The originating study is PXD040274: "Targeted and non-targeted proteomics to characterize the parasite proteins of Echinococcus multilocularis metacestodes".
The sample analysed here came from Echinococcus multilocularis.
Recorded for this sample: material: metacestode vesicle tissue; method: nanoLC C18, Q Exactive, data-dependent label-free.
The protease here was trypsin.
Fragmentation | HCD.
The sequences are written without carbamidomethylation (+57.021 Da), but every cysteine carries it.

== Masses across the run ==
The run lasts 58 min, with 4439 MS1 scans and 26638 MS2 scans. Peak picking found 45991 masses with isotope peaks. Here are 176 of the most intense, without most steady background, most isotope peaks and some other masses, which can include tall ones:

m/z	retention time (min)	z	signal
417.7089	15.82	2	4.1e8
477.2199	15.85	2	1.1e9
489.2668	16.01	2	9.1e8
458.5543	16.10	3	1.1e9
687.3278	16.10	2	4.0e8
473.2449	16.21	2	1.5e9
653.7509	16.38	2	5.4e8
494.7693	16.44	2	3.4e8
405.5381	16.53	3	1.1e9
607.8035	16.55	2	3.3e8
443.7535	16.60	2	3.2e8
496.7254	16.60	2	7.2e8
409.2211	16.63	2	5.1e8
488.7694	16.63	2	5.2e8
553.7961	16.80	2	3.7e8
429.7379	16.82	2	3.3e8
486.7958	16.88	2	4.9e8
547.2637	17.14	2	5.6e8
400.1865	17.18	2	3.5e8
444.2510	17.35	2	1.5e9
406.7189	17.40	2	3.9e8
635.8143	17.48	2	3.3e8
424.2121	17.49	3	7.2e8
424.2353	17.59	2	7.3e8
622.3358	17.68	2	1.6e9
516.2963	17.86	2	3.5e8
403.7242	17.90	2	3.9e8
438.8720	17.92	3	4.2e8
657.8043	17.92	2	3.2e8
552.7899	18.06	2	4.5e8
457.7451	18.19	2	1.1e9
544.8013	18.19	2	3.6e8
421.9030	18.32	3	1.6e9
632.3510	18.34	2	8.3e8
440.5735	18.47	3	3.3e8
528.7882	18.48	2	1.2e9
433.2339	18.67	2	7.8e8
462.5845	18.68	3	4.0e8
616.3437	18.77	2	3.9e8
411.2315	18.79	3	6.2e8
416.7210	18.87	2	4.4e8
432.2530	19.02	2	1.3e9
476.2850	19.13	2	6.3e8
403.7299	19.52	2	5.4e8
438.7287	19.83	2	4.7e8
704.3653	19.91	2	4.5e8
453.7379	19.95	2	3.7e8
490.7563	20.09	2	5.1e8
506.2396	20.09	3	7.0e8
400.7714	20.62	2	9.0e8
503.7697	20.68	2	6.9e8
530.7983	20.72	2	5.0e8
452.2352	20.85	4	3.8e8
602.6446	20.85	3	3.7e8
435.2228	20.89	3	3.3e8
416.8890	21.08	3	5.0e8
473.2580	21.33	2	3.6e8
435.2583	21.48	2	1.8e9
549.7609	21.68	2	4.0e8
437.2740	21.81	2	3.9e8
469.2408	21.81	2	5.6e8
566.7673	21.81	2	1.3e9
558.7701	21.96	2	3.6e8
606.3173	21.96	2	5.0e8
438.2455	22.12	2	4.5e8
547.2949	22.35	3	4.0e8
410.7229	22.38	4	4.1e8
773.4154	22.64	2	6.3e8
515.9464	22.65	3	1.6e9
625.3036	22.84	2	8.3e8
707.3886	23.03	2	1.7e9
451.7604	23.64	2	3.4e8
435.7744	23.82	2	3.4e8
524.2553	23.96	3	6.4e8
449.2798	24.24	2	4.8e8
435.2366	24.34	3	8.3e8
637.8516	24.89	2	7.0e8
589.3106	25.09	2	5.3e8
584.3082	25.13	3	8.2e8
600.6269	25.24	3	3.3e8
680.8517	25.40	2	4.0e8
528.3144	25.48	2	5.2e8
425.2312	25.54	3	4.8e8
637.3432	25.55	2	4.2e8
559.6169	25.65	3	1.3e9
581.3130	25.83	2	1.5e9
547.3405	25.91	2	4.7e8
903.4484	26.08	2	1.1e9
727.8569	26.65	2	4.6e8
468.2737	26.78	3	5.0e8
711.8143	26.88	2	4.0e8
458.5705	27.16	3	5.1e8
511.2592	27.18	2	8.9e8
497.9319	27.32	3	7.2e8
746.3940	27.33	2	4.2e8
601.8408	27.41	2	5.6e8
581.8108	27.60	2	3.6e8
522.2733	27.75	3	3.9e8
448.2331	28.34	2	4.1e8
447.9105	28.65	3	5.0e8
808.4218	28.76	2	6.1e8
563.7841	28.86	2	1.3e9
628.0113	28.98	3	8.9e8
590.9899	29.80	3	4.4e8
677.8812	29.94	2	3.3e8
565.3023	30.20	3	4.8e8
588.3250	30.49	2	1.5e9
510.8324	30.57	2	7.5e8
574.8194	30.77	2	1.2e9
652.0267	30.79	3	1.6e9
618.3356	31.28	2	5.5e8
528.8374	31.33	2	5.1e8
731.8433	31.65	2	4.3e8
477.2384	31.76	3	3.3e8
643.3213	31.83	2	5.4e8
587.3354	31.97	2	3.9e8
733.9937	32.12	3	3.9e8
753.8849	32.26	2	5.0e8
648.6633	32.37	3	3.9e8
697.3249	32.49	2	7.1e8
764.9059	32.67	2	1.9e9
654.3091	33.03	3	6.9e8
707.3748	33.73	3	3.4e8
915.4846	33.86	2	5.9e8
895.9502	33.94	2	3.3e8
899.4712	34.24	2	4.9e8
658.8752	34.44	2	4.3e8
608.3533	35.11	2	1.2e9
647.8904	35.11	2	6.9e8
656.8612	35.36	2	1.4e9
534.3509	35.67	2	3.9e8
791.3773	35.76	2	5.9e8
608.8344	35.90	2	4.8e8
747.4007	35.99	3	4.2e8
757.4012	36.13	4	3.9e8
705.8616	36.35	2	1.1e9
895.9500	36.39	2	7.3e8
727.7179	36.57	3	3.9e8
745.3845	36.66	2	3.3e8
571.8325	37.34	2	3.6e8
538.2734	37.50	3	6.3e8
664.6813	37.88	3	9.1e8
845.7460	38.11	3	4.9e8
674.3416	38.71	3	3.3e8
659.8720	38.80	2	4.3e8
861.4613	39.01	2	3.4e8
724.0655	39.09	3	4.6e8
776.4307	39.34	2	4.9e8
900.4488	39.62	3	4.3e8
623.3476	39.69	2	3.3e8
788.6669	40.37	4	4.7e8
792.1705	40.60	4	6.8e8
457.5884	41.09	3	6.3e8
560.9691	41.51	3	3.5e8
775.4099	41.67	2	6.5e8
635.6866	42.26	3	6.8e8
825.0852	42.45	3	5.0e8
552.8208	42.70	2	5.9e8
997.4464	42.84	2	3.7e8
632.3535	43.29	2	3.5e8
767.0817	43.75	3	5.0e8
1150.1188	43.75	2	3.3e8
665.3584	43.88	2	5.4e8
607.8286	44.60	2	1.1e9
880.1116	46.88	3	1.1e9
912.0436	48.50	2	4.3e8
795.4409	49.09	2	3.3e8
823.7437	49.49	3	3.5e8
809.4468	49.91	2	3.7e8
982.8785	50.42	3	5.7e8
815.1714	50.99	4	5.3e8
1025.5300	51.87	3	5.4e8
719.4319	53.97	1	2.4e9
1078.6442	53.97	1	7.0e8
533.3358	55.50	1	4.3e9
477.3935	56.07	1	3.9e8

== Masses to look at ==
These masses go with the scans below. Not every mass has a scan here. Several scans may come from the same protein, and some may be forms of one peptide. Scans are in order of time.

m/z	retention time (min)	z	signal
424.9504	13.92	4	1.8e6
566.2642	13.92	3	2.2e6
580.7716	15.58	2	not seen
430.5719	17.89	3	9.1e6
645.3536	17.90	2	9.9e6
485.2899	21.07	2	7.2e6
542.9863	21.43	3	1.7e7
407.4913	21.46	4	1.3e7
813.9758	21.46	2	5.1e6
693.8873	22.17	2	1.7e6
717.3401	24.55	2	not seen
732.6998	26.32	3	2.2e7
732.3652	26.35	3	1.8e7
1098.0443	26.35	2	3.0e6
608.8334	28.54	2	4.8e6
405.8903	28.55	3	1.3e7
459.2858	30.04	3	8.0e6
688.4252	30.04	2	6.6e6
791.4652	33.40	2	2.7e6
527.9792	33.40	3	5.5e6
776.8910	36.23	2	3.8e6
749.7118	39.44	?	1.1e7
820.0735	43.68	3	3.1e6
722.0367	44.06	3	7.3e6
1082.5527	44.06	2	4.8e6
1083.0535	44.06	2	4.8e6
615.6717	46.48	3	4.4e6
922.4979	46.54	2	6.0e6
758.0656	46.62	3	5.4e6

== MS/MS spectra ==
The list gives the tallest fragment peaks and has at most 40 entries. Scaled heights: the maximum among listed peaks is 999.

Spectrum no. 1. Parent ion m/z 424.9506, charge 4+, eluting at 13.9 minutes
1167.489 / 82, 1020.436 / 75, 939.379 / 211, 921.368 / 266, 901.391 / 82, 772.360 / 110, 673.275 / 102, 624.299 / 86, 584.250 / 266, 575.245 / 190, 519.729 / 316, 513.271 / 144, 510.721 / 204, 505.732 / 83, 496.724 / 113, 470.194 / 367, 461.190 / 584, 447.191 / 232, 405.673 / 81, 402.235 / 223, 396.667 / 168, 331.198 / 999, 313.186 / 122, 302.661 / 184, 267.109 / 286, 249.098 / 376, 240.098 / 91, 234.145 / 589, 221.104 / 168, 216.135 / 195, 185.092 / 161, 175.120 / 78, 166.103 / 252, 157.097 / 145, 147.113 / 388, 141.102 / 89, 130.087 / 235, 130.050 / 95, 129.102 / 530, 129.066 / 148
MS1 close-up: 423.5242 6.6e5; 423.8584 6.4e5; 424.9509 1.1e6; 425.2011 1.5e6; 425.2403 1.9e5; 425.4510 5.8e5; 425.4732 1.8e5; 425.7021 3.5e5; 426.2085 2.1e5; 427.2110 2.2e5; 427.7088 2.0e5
Fragment assignments: y1-H2O (129.102); y1-NH3 (130.087); y1 (147.113); y3-H2O^2 (157.097); y3^2 (166.103); PS internal (185.092); y2-H2O (216.135); y2 (234.145); b2-H2O (249.098); b2 (267.109); y3-H2O (313.186); y3 (331.198); b6-H2O^2 (396.667); y4 (402.235); b6^2 (405.673); b7-H2O^2 (461.190); b7^2 (470.194); b8-H2O^2 (510.721); y5-NH3 (513.271); b8^2 (519.729); b9-H2O^2 (575.245); b9^2 (584.250); b7-H2O (921.368); b7 (939.379); b8-H2O (1020.436); b9 (1167.489)
Candidate sequences:
1. EHEEREEVEQAPSK: 99%
From: 39S ribosomal protein L12 mitochondrial (EmuJ_000891700, A0A068YG07)

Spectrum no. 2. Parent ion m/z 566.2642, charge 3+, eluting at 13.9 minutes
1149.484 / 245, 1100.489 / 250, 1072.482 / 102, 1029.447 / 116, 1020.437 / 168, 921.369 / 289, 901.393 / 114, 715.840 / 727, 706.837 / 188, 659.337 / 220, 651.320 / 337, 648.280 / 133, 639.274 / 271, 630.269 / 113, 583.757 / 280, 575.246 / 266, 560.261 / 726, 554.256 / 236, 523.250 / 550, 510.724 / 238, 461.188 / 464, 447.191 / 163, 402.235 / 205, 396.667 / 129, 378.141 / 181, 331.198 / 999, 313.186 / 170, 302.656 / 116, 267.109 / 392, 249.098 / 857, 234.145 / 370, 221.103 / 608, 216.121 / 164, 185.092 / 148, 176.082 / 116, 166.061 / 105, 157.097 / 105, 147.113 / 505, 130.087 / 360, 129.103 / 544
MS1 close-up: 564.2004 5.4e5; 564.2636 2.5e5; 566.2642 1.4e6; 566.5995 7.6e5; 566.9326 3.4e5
Same neutral mass as scan 1, in a different charge state and at about the same time. Shared peaks include that scan's b2, y1, y2, y3 and y4.
Fragment assignments: y1-H2O (129.103); y1-NH3 (130.087); y1 (147.113); y3-H2O^2 (157.097); PS internal (185.092); y2 (234.145); b2-H2O (249.098); b2 (267.109); y3-H2O (313.186); y3 (331.198); b3-H2O (378.141); b6-H2O^2 (396.667); y4 (402.235); b7-H2O^2 (461.188); b8-H2O^2 (510.724); y13^3 (523.250); parent-H2O^3 (560.261); b9-H2O^2 (575.246); b10-H2O^2 (639.274); b10^2 (648.280); y11^2 (651.320); y6 (659.337); y12-H2O^2 (706.837); y12^2 (715.840); b7-H2O (921.369); b8-H2O (1020.437); b9-H2O (1149.484)
Candidate sequences:
1. EHEEREEVEQAPSK: 99%
From: 39S ribosomal protein L12 mitochondrial (EmuJ_000891700, A0A068YG07)

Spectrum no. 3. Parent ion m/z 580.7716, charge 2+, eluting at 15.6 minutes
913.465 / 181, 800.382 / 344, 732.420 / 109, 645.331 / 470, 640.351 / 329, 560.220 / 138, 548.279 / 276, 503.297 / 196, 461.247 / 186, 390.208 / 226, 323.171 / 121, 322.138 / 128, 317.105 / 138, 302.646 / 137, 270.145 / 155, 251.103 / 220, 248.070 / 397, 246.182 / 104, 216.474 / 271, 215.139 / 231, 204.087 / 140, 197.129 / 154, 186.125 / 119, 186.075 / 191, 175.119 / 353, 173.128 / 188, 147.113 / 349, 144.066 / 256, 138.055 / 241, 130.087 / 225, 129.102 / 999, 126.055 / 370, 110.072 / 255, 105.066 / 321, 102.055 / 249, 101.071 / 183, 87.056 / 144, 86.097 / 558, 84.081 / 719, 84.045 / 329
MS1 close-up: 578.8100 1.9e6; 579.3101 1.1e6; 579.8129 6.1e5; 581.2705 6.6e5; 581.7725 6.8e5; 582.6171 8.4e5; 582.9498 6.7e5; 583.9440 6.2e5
Fragment assignments: immonium Q-NH3 (84.045); immonium L/I (86.097); immonium Q (101.071); immonium H (110.072); y1 (175.119); b2 (248.070); y3 (390.208); y4 (503.297); y5 (640.351); y6 (800.382); y7 (913.465)
Candidate sequences:
1. SCLCHISQR: 99%
From: Retinol dehydrogenase 11 (EmuJ_000422100, A0A068Y493)

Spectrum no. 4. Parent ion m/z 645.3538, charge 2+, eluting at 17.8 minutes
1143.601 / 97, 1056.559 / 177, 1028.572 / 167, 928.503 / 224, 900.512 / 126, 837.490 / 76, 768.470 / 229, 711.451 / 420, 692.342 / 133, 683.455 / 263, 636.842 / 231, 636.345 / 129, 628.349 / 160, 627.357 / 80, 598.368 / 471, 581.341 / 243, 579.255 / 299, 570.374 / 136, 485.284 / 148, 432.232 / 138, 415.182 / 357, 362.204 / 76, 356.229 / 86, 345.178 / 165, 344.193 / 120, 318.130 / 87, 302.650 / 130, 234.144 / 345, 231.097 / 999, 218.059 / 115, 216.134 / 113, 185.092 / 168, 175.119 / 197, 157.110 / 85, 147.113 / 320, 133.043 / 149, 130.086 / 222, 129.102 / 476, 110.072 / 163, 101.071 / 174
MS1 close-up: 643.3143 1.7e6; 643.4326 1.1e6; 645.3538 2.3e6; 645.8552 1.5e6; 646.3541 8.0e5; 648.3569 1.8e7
Fragment assignments: immonium Q (101.071); y1-H2O (129.102); y1-NH3 (130.086); immonium C(cam) (133.043); y1 (147.113); y2-H2O (216.134); GC internal (218.059); y2 (234.144); y3-H2O (344.193); y3-NH3 (345.178); b7^2 (356.229); y3 (362.204); b5 (485.284); a6 (570.374); y5 (579.255); b6-NH3 (581.341); b6 (598.368); parent-H2O^2 (636.345); parent-NH3^2 (636.842); a7 (683.455); y6 (692.342); b7 (711.451); b8 (768.470); a9 (900.512); b9 (928.503); a10 (1028.572); b10 (1056.559); b11 (1143.601)
Candidate sequences:
1. RGATVLIGCQSK: 99%
From: Retinol dehydrogenase 11 (EmuJ_000422100, A0A068Y493)

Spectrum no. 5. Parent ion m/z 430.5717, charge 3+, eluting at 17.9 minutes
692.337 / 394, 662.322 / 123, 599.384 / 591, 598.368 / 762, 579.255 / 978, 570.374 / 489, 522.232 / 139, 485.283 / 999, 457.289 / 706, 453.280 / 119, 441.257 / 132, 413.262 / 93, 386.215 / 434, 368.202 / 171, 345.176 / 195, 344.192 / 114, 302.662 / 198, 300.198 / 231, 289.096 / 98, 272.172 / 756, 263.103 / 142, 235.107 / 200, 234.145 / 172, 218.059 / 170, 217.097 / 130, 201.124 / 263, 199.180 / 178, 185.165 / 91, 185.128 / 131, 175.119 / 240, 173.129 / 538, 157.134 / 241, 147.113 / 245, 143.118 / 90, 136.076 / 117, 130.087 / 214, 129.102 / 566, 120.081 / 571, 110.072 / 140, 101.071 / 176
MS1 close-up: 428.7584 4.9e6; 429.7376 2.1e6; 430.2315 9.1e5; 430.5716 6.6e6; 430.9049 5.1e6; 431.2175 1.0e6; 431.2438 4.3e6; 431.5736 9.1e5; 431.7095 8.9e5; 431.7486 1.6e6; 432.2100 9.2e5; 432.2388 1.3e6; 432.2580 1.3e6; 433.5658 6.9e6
The same neutral mass as scan 4, in a different charge state and at about the same time. Shared peaks include scan 4's b5, b6, y1, y2, y5 and y6.
Fragment assignments: immonium Q (101.071); y1-H2O (129.102); y1-NH3 (130.087); y1 (147.113); y2 (234.145); y3-H2O (344.192); y3-NH3 (345.176); b4-H2O (368.202); b4 (386.215); a5 (457.289); b5 (485.283); y4 (522.232); a6 (570.374); y5 (579.255); b6 (598.368); y6 (692.337)
Candidate sequences:
1. RGATVLIGCQSK: 99%
From: Retinol dehydrogenase 11 (EmuJ_000422100, A0A068Y493)

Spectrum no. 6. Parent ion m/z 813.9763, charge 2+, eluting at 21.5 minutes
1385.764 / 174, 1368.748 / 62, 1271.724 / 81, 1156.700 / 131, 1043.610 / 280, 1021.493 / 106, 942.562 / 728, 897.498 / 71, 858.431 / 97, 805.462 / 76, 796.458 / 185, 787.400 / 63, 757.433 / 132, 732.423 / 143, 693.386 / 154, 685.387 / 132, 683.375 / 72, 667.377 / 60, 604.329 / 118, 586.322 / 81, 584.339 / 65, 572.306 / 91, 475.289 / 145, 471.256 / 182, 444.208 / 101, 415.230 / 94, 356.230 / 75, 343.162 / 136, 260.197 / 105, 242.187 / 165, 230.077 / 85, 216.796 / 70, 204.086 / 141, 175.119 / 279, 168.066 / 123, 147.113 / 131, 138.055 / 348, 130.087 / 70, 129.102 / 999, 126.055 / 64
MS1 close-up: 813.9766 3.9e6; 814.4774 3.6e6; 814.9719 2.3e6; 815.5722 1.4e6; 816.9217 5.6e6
Fragment assignments: y1-H2O (129.102); y1-NH3 (130.087); y1 (147.113); ND internal (230.077); b2 (242.187); y2 (260.197); NDL internal (343.162); b3 (356.230); NDLT internal (444.208); b4 (471.256); y4 (475.289); b5 (584.339); y5-H2O (586.322); y5 (604.329); b6-H2O (667.377); PIKESQ internal (683.375); b6 (685.387); y12^2 (693.386); y6 (732.423); y13^2 (757.433); parent-NH3^2 (805.462); y8 (942.562); y9 (1043.610); y10 (1156.700); y11 (1271.724); y12-NH3 (1368.748); y12 (1385.764)
Candidate sequences:
1. IKNDLTPIKESQLK: 99%
From: Retinol dehydrogenase 11 (EmuJ_000422100, A0A068Y493)

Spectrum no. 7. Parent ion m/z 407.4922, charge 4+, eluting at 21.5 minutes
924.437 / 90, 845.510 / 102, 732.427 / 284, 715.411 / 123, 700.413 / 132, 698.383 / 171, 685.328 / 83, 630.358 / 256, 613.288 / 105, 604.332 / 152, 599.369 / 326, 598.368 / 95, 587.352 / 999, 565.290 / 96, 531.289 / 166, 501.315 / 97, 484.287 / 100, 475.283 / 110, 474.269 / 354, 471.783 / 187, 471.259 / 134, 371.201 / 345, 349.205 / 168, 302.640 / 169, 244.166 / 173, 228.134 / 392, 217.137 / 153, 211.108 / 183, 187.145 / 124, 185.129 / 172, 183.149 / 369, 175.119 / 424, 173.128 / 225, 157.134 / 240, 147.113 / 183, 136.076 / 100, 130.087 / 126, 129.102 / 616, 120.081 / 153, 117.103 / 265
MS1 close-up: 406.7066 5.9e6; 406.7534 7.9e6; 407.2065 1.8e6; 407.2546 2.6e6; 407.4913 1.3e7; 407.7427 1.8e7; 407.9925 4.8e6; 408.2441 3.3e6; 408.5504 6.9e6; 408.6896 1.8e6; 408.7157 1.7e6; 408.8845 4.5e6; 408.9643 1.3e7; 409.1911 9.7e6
Same neutral mass as scan 6, in a different charge state and at about the same time. Recurring here: scan 6's b4, y1, y4, y5 and y6.
Fragment assignments: y1-H2O (129.102); y1-NH3 (130.087); y1 (147.113); b4 (471.259); y8^2 (471.783); y4 (475.283); y5 (604.332); y6 (732.427); y7 (845.510)
Candidate sequences:
1. IKNDLTPIKESQLK: 95%
From: Retinol dehydrogenase 11 (EmuJ_000422100, A0A068Y493)

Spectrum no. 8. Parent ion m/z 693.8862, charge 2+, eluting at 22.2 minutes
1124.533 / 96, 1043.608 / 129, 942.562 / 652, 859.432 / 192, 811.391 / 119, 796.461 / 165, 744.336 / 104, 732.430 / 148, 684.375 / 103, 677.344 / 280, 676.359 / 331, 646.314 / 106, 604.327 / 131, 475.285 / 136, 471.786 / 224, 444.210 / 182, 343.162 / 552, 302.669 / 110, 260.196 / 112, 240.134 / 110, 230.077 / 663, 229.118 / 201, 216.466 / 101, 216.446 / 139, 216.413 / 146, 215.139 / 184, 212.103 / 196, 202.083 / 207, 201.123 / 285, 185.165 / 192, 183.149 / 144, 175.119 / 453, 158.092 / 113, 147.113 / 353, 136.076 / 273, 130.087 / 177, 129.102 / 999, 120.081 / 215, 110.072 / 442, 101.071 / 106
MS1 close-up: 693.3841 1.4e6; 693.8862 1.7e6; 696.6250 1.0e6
Fragment assignments: immonium Q (101.071); y1-H2O (129.102); y1-NH3 (130.087); y1 (147.113); a2 (202.083); b2 (230.077); y2 (260.196); b3 (343.162); b4 (444.210); y8^2 (471.786); y4 (475.285); y5 (604.327); parent-H2O^2 (684.375); y6 (732.430); y8 (942.562); y9 (1043.608)
Candidate sequences:
1. NDLTPIKESQLK picked at isotope +1: 99%
From: Retinol dehydrogenase 11 (EmuJ_000422100, A0A068Y493)

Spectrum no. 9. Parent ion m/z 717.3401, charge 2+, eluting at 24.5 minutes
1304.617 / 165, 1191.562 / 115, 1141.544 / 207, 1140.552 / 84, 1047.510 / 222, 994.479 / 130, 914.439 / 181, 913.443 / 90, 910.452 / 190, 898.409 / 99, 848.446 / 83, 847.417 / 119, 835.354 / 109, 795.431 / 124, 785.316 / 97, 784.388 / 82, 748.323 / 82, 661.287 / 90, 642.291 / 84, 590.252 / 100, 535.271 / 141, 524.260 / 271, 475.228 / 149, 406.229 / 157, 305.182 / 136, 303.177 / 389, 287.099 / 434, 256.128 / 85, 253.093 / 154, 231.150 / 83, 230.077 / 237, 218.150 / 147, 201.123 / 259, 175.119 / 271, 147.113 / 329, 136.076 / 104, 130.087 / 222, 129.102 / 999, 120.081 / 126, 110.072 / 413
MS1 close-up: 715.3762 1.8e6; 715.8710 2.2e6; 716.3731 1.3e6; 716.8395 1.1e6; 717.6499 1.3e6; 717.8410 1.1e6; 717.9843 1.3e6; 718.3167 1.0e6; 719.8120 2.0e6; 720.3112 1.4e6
Fragment assignments: immonium H (110.072); immonium F (120.081); y1-H2O (129.102); y1-NH3 (130.087); y1 (147.113); y2-NH3 (201.123); y2 (218.150); b2 (230.077); HD internal (253.093); b3 (287.099); y3 (305.182); y4 (406.229); y9^2 (524.260); y5 (535.271); b7 (785.316); y7 (795.431); b8 (898.409); y8 (910.452); y9 (1047.510)
Candidate sequences:
1. DNGVHDFIETSAK picked at isotope +1: 99%
From: Ras GTP binding protein 4b (EmuJ_000995400, A0A068YBS4)

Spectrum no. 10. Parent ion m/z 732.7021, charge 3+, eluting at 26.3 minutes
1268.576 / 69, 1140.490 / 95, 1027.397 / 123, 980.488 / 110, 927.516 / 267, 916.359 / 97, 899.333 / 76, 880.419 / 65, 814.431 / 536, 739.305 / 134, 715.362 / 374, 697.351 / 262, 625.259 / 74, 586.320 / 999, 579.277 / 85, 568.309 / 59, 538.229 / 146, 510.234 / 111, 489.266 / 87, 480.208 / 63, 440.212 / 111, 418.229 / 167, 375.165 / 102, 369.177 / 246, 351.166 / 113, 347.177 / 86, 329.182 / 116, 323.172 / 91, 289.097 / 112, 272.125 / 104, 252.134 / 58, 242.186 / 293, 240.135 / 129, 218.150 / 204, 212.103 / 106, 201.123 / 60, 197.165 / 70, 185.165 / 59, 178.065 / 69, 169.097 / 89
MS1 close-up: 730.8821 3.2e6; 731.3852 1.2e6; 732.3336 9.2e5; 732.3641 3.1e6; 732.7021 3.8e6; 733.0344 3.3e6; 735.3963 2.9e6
Fragment assignments: PA internal (169.097); y2-NH3 (201.123); PGG internal (212.103); y2 (218.150); PAA internal (240.135); b2 (242.186); AAE internal (272.125); CQ internal (289.097); y3-H2O (329.182); EPAA internal (369.177); PGGY internal (375.165); y4 (418.229); PAAEA internal (440.212); y5 (489.266); PGGYY internal (538.229); y6-H2O (568.309); y6 (586.320); PGGYYS internal (625.259); y7-H2O (697.351); y7 (715.362); y8 (814.431); b16-H2O^2 (880.419); y9 (927.516); b9 (980.488); b11 (1268.576)
Candidate sequences:
1. LKPGGYYSNCQLVEPAAEAK picked at isotope +1: 90%
From: Retinol dehydrogenase 11 (EmuJ_000422100, A0A068Y493)

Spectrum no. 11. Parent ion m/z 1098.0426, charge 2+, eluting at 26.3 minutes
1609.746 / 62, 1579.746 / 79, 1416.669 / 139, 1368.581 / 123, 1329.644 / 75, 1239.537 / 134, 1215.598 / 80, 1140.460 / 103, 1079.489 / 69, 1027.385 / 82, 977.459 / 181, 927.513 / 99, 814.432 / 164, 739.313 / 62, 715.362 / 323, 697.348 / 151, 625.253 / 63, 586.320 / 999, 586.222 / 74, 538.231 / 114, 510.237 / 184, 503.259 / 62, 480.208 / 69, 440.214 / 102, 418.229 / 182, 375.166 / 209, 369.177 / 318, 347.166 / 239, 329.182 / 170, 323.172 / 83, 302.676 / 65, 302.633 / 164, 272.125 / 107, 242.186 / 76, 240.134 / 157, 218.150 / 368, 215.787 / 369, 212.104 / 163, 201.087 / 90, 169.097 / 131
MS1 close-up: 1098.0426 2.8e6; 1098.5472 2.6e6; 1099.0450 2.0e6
Fragment assignments: PA internal (169.097); AE internal (201.087); PGG internal (212.104); y2 (218.150); PAA internal (240.134); b2 (242.186); AAE internal (272.125); y3-H2O (329.182); EPAA internal (369.177); PGGY internal (375.166); y4 (418.229); PAAEA internal (440.214); PGGYY internal (538.231); y6 (586.320); y7-H2O (697.348); y7 (715.362); y8 (814.432); y9 (927.513); y18^2 (977.459); y11 (1215.598); y12 (1329.644); y13 (1416.669); y14 (1579.746)
Candidate sequences:
1. LKPGGYYSNCQLVEPAAEAK: 99%
From: Retinol dehydrogenase 11 (EmuJ_000422100, A0A068Y493)

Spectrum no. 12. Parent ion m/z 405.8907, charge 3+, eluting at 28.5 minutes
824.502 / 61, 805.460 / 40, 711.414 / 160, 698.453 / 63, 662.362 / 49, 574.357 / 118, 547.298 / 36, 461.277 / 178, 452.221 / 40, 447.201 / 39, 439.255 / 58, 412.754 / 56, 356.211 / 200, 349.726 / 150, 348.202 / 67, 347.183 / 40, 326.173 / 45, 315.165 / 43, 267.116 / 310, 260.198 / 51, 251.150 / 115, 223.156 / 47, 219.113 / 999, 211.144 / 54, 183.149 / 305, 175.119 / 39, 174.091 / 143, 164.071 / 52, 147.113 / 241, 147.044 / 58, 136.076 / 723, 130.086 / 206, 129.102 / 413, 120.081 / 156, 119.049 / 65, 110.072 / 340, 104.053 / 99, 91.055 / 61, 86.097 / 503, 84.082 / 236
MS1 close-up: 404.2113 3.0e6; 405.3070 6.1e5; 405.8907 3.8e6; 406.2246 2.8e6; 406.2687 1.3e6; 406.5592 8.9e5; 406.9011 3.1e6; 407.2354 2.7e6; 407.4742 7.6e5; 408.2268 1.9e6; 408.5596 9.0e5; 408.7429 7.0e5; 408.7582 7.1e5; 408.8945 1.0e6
Fragment assignments: immonium K-NH3 (84.082); immonium L/I (86.097); immonium M (104.053); immonium H (110.072); y1-H2O (129.102); y1-NH3 (130.086); immonium Y (136.076); y1 (147.113); PL-CO internal (183.149); PL internal (211.144); LH-CO internal (223.156); LH internal (251.150); y2 (260.198); a2 (267.116); LNS internal (315.165); PLH internal (348.202); y6^2 (356.211); y7^2 (412.754); y4 (461.277); y5 (574.357); PLHLNS internal (662.362); y6 (711.414); y7 (824.502)
Candidate sequences:
1. YMPLHLNSLK: 99%
From: Retinol dehydrogenase 11 (EmuJ_000422100, A0A068Y493)

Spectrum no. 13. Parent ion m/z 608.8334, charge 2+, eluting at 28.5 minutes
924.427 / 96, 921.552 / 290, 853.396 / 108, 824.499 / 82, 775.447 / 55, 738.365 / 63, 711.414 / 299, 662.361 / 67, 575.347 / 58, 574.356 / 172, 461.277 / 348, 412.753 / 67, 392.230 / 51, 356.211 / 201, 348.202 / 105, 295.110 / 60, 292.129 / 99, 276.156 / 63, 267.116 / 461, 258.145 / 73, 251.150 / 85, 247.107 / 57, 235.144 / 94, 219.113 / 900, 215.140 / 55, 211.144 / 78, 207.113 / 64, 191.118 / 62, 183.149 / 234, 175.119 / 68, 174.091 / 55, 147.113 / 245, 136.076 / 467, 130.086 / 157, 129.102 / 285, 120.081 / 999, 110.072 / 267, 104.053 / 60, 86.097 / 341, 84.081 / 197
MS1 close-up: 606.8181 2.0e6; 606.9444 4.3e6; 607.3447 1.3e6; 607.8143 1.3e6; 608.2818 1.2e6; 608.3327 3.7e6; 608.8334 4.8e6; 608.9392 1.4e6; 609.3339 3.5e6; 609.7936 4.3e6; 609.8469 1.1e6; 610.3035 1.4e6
Fragment assignments: immonium K-NH3 (84.081); immonium L/I (86.097); immonium M (104.053); immonium H (110.072); y1-H2O (129.102); y1-NH3 (130.086); immonium Y (136.076); y1 (147.113); PL-CO internal (183.149); PL internal (211.144); LH internal (251.150); a2 (267.116); b2 (295.110); PLH internal (348.202); y6^2 (356.211); y7^2 (412.753); y5 (574.356); PLHLNS internal (662.361); y6 (711.414); y7 (824.499); y8 (921.552)
Candidate sequences:
1. YMPLHLNSLK picked at isotope +1: 99%
From: Retinol dehydrogenase 11 (EmuJ_000422100, A0A068Y493)

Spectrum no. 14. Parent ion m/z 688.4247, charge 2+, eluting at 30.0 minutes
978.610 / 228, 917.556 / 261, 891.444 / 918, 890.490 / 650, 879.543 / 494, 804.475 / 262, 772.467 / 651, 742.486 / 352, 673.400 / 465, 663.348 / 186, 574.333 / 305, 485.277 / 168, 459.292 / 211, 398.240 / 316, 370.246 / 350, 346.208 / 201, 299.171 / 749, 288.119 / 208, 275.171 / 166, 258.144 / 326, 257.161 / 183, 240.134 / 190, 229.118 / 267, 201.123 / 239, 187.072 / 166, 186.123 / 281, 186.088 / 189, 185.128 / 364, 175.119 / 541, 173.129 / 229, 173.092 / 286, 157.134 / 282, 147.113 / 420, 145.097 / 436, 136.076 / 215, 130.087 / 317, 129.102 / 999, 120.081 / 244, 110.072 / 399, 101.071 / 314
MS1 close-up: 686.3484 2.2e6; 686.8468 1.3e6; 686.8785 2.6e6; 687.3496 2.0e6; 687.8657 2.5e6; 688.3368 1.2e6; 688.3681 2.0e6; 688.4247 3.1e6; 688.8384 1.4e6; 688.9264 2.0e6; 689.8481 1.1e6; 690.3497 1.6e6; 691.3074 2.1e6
Fragment assignments: immonium Q (101.071); immonium H (110.072); y1-H2O (129.102); y1-NH3 (130.087); y1 (147.113); a2 (157.134); b2 (185.128); y2-H2O (257.161); y2-NH3 (258.144); y2 (275.171); b3 (299.171); y3 (346.208); a4 (370.246); b4 (398.240); y4 (459.292); y7 (742.486); b8 (804.475); y8 (879.543); b9 (917.556); y9 (978.610)
Candidate sequences:
1. LANVVHGLILAQK: 99%
From: Retinol dehydrogenase 11 (EmuJ_000422100, A0A068Y493)

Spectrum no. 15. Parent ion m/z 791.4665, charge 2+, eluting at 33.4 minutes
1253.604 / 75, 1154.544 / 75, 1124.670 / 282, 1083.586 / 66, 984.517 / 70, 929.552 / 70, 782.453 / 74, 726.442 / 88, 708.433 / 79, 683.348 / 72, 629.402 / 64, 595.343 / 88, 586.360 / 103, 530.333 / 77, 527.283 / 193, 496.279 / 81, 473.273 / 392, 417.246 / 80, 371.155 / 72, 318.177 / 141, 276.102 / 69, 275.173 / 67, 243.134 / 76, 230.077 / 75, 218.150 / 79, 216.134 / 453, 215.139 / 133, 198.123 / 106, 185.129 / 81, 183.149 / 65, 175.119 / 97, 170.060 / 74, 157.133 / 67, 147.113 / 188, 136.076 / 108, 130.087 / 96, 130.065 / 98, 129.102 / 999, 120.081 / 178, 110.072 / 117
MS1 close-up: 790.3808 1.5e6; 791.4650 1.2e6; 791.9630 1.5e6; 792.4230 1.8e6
Fragment assignments: y1-H2O (129.102); y1-NH3 (130.087); y1 (147.113); a2 (215.139); b2 (243.134); y3 (318.177); y4 (417.246); PDLAV internal (496.279); y5 (530.333); PDLAVV internal (595.343); y6 (629.402); parent-H2O^2 (782.453); y11 (1124.670)
Candidate sequences:
1. ELSKPDLAVVLVGNK: 99%
From: Ras GTP binding protein 4b (EmuJ_000995400, A0A068YBS4)

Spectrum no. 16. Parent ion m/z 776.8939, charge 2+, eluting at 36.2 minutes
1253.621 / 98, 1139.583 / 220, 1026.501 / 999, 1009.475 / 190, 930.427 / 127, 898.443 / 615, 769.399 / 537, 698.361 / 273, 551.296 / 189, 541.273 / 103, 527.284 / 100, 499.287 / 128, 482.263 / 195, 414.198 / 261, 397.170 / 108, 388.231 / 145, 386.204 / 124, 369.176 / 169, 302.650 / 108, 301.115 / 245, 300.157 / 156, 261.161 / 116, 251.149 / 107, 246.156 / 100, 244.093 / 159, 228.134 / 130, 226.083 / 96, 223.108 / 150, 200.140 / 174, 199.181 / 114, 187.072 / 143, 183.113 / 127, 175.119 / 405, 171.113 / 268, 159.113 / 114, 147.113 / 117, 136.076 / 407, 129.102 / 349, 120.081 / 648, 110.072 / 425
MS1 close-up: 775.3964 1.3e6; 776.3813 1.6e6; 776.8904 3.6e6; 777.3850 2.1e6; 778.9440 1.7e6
Fragment assignments: immonium F (120.081); immonium Y (136.076); b2 (171.113); y1 (175.119); GE internal (187.072); NI-CO internal (200.140); EN-H2O internal (226.083); NI internal (228.134); EN internal (244.093); y2 (246.156); b3 (300.157); GEN internal (301.115); a4 (386.204); y4 (388.231); b4-NH3 (397.170); b4 (414.198); a5 (499.287); b5 (527.284); y5 (551.296); y6 (698.361); y7 (769.399); y8 (898.443); y9-NH3 (1009.475); y9 (1026.501); y10 (1139.583); y11 (1253.621)
Candidate sequences:
1. LGENIQEAFYAAAR: 99%
From: Ras GTP binding protein 4b (EmuJ_000995400, A0A068YBS4)

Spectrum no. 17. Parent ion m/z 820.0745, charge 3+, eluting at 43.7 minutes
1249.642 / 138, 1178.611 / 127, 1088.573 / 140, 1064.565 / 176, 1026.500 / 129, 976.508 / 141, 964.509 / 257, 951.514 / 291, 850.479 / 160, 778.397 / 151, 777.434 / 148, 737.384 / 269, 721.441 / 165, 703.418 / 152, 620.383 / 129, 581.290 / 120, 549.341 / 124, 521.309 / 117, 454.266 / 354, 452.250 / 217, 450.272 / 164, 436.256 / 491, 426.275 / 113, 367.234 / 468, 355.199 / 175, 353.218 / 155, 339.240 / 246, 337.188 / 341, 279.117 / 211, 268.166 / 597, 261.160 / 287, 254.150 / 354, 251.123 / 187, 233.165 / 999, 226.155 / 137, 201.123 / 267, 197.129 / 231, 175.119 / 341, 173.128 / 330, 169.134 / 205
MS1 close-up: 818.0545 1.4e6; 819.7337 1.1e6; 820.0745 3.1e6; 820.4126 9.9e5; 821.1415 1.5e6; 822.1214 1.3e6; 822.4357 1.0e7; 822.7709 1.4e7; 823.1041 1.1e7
Fragment assignments: a2 (233.165); b2 (261.160); y4 (452.250); y5 (581.290); y7 (737.384); y9 (951.514); y10 (1088.573)
Candidate sequences:
1. FIEDTFKEDMLHTIGVEFGTK picked at isotope +1: 90%
From: Ras GTP binding protein 4b (EmuJ_000995400, A0A068YBS4)

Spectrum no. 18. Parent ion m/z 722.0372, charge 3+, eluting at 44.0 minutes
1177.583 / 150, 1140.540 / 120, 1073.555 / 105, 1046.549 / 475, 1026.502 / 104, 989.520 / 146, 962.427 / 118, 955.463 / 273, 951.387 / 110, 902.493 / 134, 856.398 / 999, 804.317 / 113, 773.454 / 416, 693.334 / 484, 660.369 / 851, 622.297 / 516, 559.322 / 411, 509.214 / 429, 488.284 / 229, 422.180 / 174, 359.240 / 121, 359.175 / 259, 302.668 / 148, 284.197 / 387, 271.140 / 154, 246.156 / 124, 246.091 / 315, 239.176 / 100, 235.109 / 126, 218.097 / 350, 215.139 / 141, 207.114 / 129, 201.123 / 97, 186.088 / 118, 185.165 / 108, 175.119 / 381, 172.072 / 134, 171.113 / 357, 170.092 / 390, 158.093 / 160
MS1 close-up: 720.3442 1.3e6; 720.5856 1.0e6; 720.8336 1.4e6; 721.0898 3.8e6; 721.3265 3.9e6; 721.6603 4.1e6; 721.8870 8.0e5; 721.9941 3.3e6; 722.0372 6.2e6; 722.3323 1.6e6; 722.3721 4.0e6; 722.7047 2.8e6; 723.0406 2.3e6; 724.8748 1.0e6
Fragment assignments: y1-NH3 (158.093); b2 (171.113); y1 (175.119); VT internal (201.123); SF-CO internal (207.114); IT internal (215.139); SF internal (235.109); y2 (246.156); b3 (284.197); y3 (359.240); y4 (488.284); y5 (559.322); y6 (660.369); y7 (773.454); y8 (902.493); y9 (989.520); y10 (1046.549); y11 (1177.583)
Candidate sequences:
1. VALVTDGPSFMGSEITAELAR: 99%
From: Retinol dehydrogenase 11 (EmuJ_000422100, A0A068Y493)

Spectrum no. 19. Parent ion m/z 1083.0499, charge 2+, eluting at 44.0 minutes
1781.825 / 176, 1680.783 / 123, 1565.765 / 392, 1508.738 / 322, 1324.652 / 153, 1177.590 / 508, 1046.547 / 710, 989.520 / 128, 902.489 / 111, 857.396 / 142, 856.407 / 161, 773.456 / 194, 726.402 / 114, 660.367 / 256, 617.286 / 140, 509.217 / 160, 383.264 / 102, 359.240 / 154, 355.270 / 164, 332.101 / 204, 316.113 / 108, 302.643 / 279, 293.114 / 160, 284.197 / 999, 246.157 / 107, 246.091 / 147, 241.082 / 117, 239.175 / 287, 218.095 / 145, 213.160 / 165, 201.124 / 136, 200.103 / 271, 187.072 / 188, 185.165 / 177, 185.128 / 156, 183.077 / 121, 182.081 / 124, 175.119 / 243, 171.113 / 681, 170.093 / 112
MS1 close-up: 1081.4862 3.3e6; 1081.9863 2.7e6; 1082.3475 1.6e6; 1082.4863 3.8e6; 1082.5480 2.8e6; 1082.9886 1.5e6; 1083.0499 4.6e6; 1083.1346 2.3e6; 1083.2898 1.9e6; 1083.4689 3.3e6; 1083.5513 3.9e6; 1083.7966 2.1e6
Fragment assignments: b2 (171.113); y1 (175.119); AL internal (185.128); LV-CO internal (185.165); VT internal (201.124); LV internal (213.160); y2 (246.157); b3 (284.197); a4 (355.270); y3 (359.240); b4 (383.264); y6 (660.367); y7 (773.456); y8 (902.489); y9 (989.520); y10 (1046.547); y11 (1177.590); y12 (1324.652); y14 (1508.738); y15 (1565.765); y16 (1680.783); y17 (1781.825)
Candidate sequences:
1. VALVTDGPSFMGSEITAELAR picked at isotope +1: 99%
From: Retinol dehydrogenase 11 (EmuJ_000422100, A0A068Y493)

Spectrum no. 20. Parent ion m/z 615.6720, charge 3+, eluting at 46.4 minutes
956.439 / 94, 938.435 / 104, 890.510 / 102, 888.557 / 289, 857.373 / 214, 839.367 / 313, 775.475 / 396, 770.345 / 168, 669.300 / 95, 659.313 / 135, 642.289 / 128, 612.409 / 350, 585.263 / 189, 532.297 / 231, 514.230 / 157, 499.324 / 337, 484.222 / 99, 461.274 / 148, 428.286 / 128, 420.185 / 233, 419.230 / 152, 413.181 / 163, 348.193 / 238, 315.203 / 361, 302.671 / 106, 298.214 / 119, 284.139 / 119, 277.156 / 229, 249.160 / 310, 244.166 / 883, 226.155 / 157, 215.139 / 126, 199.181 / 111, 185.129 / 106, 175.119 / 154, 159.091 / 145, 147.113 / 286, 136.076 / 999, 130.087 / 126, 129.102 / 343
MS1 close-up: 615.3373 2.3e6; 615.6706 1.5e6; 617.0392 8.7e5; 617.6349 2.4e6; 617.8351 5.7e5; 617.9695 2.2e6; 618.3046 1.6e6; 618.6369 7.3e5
Fragment assignments: y1-H2O (129.102); y1-NH3 (130.087); immonium Y (136.076); y1 (147.113); immonium W (159.091); LA internal (185.129); y2-H2O (226.155); y2 (244.166); LY-CO internal (249.160); LY internal (277.156); PW internal (284.139); LAL internal (298.214); y3 (315.203); YLA internal (348.193); PWE internal (413.181); y4 (428.286); LYLA internal (461.274); PWEA internal (484.222); y5 (499.324); b4 (514.230); b5 (585.263); y6 (612.409); b6 (642.289); PWEAGQ internal (669.300); b7 (770.345); y7 (775.475); b8-H2O (839.367); b8 (857.373); y8 (888.557); b9-H2O (938.435)
Candidate sequences:
1. TPWEAGQSVLYLALAPK picked at isotope +1: 98%
From: Retinol dehydrogenase 11 (EmuJ_000422100, A0A068Y493)

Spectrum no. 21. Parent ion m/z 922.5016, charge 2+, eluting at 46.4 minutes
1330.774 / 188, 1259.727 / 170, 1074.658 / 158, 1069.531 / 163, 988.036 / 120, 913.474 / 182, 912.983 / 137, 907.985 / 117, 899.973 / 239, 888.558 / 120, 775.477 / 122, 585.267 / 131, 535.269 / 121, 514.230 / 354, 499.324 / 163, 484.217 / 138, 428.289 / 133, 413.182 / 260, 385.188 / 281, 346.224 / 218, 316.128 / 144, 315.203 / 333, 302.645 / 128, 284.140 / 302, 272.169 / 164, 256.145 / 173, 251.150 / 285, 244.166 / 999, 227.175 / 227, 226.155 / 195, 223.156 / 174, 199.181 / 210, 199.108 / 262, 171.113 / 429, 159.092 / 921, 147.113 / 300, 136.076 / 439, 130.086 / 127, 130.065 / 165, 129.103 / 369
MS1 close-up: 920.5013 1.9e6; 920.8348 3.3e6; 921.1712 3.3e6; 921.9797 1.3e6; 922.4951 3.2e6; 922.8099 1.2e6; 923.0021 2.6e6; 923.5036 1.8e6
Fragment assignments: y1-H2O (129.103); y1-NH3 (130.086); immonium Y (136.076); y1 (147.113); immonium W (159.092); a2 (171.113); b2 (199.108); y2-H2O (226.155); y2 (244.166); PW-CO internal (256.145); PW internal (284.140); y3 (315.203); WE internal (316.128); b3 (385.188); PWE internal (413.182); y4 (428.289); PWEA internal (484.217); y5 (499.324); b4 (514.230); b5 (585.267); y7 (775.477); y8 (888.558); b10 (1069.531); y10 (1074.658); y12 (1259.727); y13 (1330.774)
Candidate sequences:
1. TPWEAGQSVLYLALAPK: 99%
From: Retinol dehydrogenase 11 (EmuJ_000422100, A0A068Y493)

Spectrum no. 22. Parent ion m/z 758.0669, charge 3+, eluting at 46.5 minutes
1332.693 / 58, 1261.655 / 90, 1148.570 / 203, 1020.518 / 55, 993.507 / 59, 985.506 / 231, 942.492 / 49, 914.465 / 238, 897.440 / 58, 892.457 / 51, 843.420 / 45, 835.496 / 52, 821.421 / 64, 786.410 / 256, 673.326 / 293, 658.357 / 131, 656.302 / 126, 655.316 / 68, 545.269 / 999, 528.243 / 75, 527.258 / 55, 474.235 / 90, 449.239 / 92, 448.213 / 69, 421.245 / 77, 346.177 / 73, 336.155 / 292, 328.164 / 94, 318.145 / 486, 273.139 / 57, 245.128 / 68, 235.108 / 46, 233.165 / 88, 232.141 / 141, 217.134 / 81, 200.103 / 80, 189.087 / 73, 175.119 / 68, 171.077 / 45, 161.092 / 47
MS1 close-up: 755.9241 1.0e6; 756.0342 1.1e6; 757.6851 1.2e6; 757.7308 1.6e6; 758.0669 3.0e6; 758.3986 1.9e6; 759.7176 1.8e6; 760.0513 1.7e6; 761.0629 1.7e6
Fragment assignments: y1 (175.119); y7 (843.420); y8 (942.492)
Candidate sequences:
1. NYHSAIIPAILHVLDDEVPR: 55%
From: Importin 5 (EmuJ_000063800, A0A087VXA0), if the peptide is right

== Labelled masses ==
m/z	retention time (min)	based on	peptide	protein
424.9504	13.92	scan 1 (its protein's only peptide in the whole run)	EHEEREEVEQAPSK	39S ribosomal protein L12 mitochondrial (A0A068YG07) (rests on one peptide)
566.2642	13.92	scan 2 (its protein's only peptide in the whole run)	EHEEREEVEQAPSK	39S ribosomal protein L12 mitochondrial (A0A068YG07) (rests on one peptide)
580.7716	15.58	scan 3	SCLCHISQR	Retinol dehydrogenase 11 (A0A068Y493)
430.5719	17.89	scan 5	RGATVLIGCQSK	Retinol dehydrogenase 11 (A0A068Y493)
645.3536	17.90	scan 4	RGATVLIGCQSK	Retinol dehydrogenase 11 (A0A068Y493)
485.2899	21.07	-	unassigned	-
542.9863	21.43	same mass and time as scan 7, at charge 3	IKNDLTPIKESQLK	Retinol dehydrogenase 11 (A0A068Y493)
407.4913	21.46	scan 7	IKNDLTPIKESQLK	Retinol dehydrogenase 11 (A0A068Y493)
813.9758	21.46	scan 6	IKNDLTPIKESQLK	Retinol dehydrogenase 11 (A0A068Y493)
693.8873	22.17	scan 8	NDLTPIKESQLK picked at isotope +1	Retinol dehydrogenase 11 (A0A068Y493)
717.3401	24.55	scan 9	DNGVHDFIETSAK picked at isotope +1	Ras GTP binding protein 4b (A0A068YBS4)
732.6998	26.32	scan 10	LKPGGYYSNCQLVEPAAEAK picked at isotope +1	Retinol dehydrogenase 11 (A0A068Y493)
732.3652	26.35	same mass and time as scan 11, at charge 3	LKPGGYYSNCQLVEPAAEAK	Retinol dehydrogenase 11 (A0A068Y493)
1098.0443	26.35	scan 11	LKPGGYYSNCQLVEPAAEAK	Retinol dehydrogenase 11 (A0A068Y493)
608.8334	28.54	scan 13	YMPLHLNSLK picked at isotope +1	Retinol dehydrogenase 11 (A0A068Y493)
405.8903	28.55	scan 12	YMPLHLNSLK	Retinol dehydrogenase 11 (A0A068Y493)
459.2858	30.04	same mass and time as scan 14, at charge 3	LANVVHGLILAQK	Retinol dehydrogenase 11 (A0A068Y493)
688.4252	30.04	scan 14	LANVVHGLILAQK	Retinol dehydrogenase 11 (A0A068Y493)
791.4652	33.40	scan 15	ELSKPDLAVVLVGNK	Ras GTP binding protein 4b (A0A068YBS4)
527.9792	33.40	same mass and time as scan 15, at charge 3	ELSKPDLAVVLVGNK	Ras GTP binding protein 4b (A0A068YBS4)
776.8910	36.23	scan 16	LGENIQEAFYAAAR	Ras GTP binding protein 4b (A0A068YBS4)
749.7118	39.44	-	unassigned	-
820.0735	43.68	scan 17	FIEDTFKEDMLHTIGVEFGTK picked at isotope +1	Ras GTP binding protein 4b (A0A068YBS4)
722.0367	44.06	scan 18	VALVTDGPSFMGSEITAELAR	Retinol dehydrogenase 11 (A0A068Y493)
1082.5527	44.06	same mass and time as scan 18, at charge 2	VALVTDGPSFMGSEITAELAR	Retinol dehydrogenase 11 (A0A068Y493)
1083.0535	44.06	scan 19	VALVTDGPSFMGSEITAELAR picked at isotope +1	Retinol dehydrogenase 11 (A0A068Y493)
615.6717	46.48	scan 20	TPWEAGQSVLYLALAPK picked at isotope +1	Retinol dehydrogenase 11 (A0A068Y493)
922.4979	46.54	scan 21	TPWEAGQSVLYLALAPK	Retinol dehydrogenase 11 (A0A068Y493)
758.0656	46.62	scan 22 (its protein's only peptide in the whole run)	NYHSAIIPAILHVLDDEVPR (uncertain)	Importin 5 (A0A087VXA0), if the peptide is right (rests on one peptide)

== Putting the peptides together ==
- Scans 3, 4, 5, 6, 7, 8, 10, 11, 12, 13, 14, 18, 19, 20 and 21: 9 peptides of Retinol dehydrogenase 11 (EmuJ_000422100, A0A068Y493). These scans cover residues 25-33, 38-70, 100-123, 227-239 and 273-309 of its 329 residues.
- Scans 9, 15, 16 and 17: 4 peptides of Ras GTP binding protein 4b (EmuJ_000995400, A0A068YBS4). These scans cover residues 28-48, 108-122 and 143-169 of its 211 residues.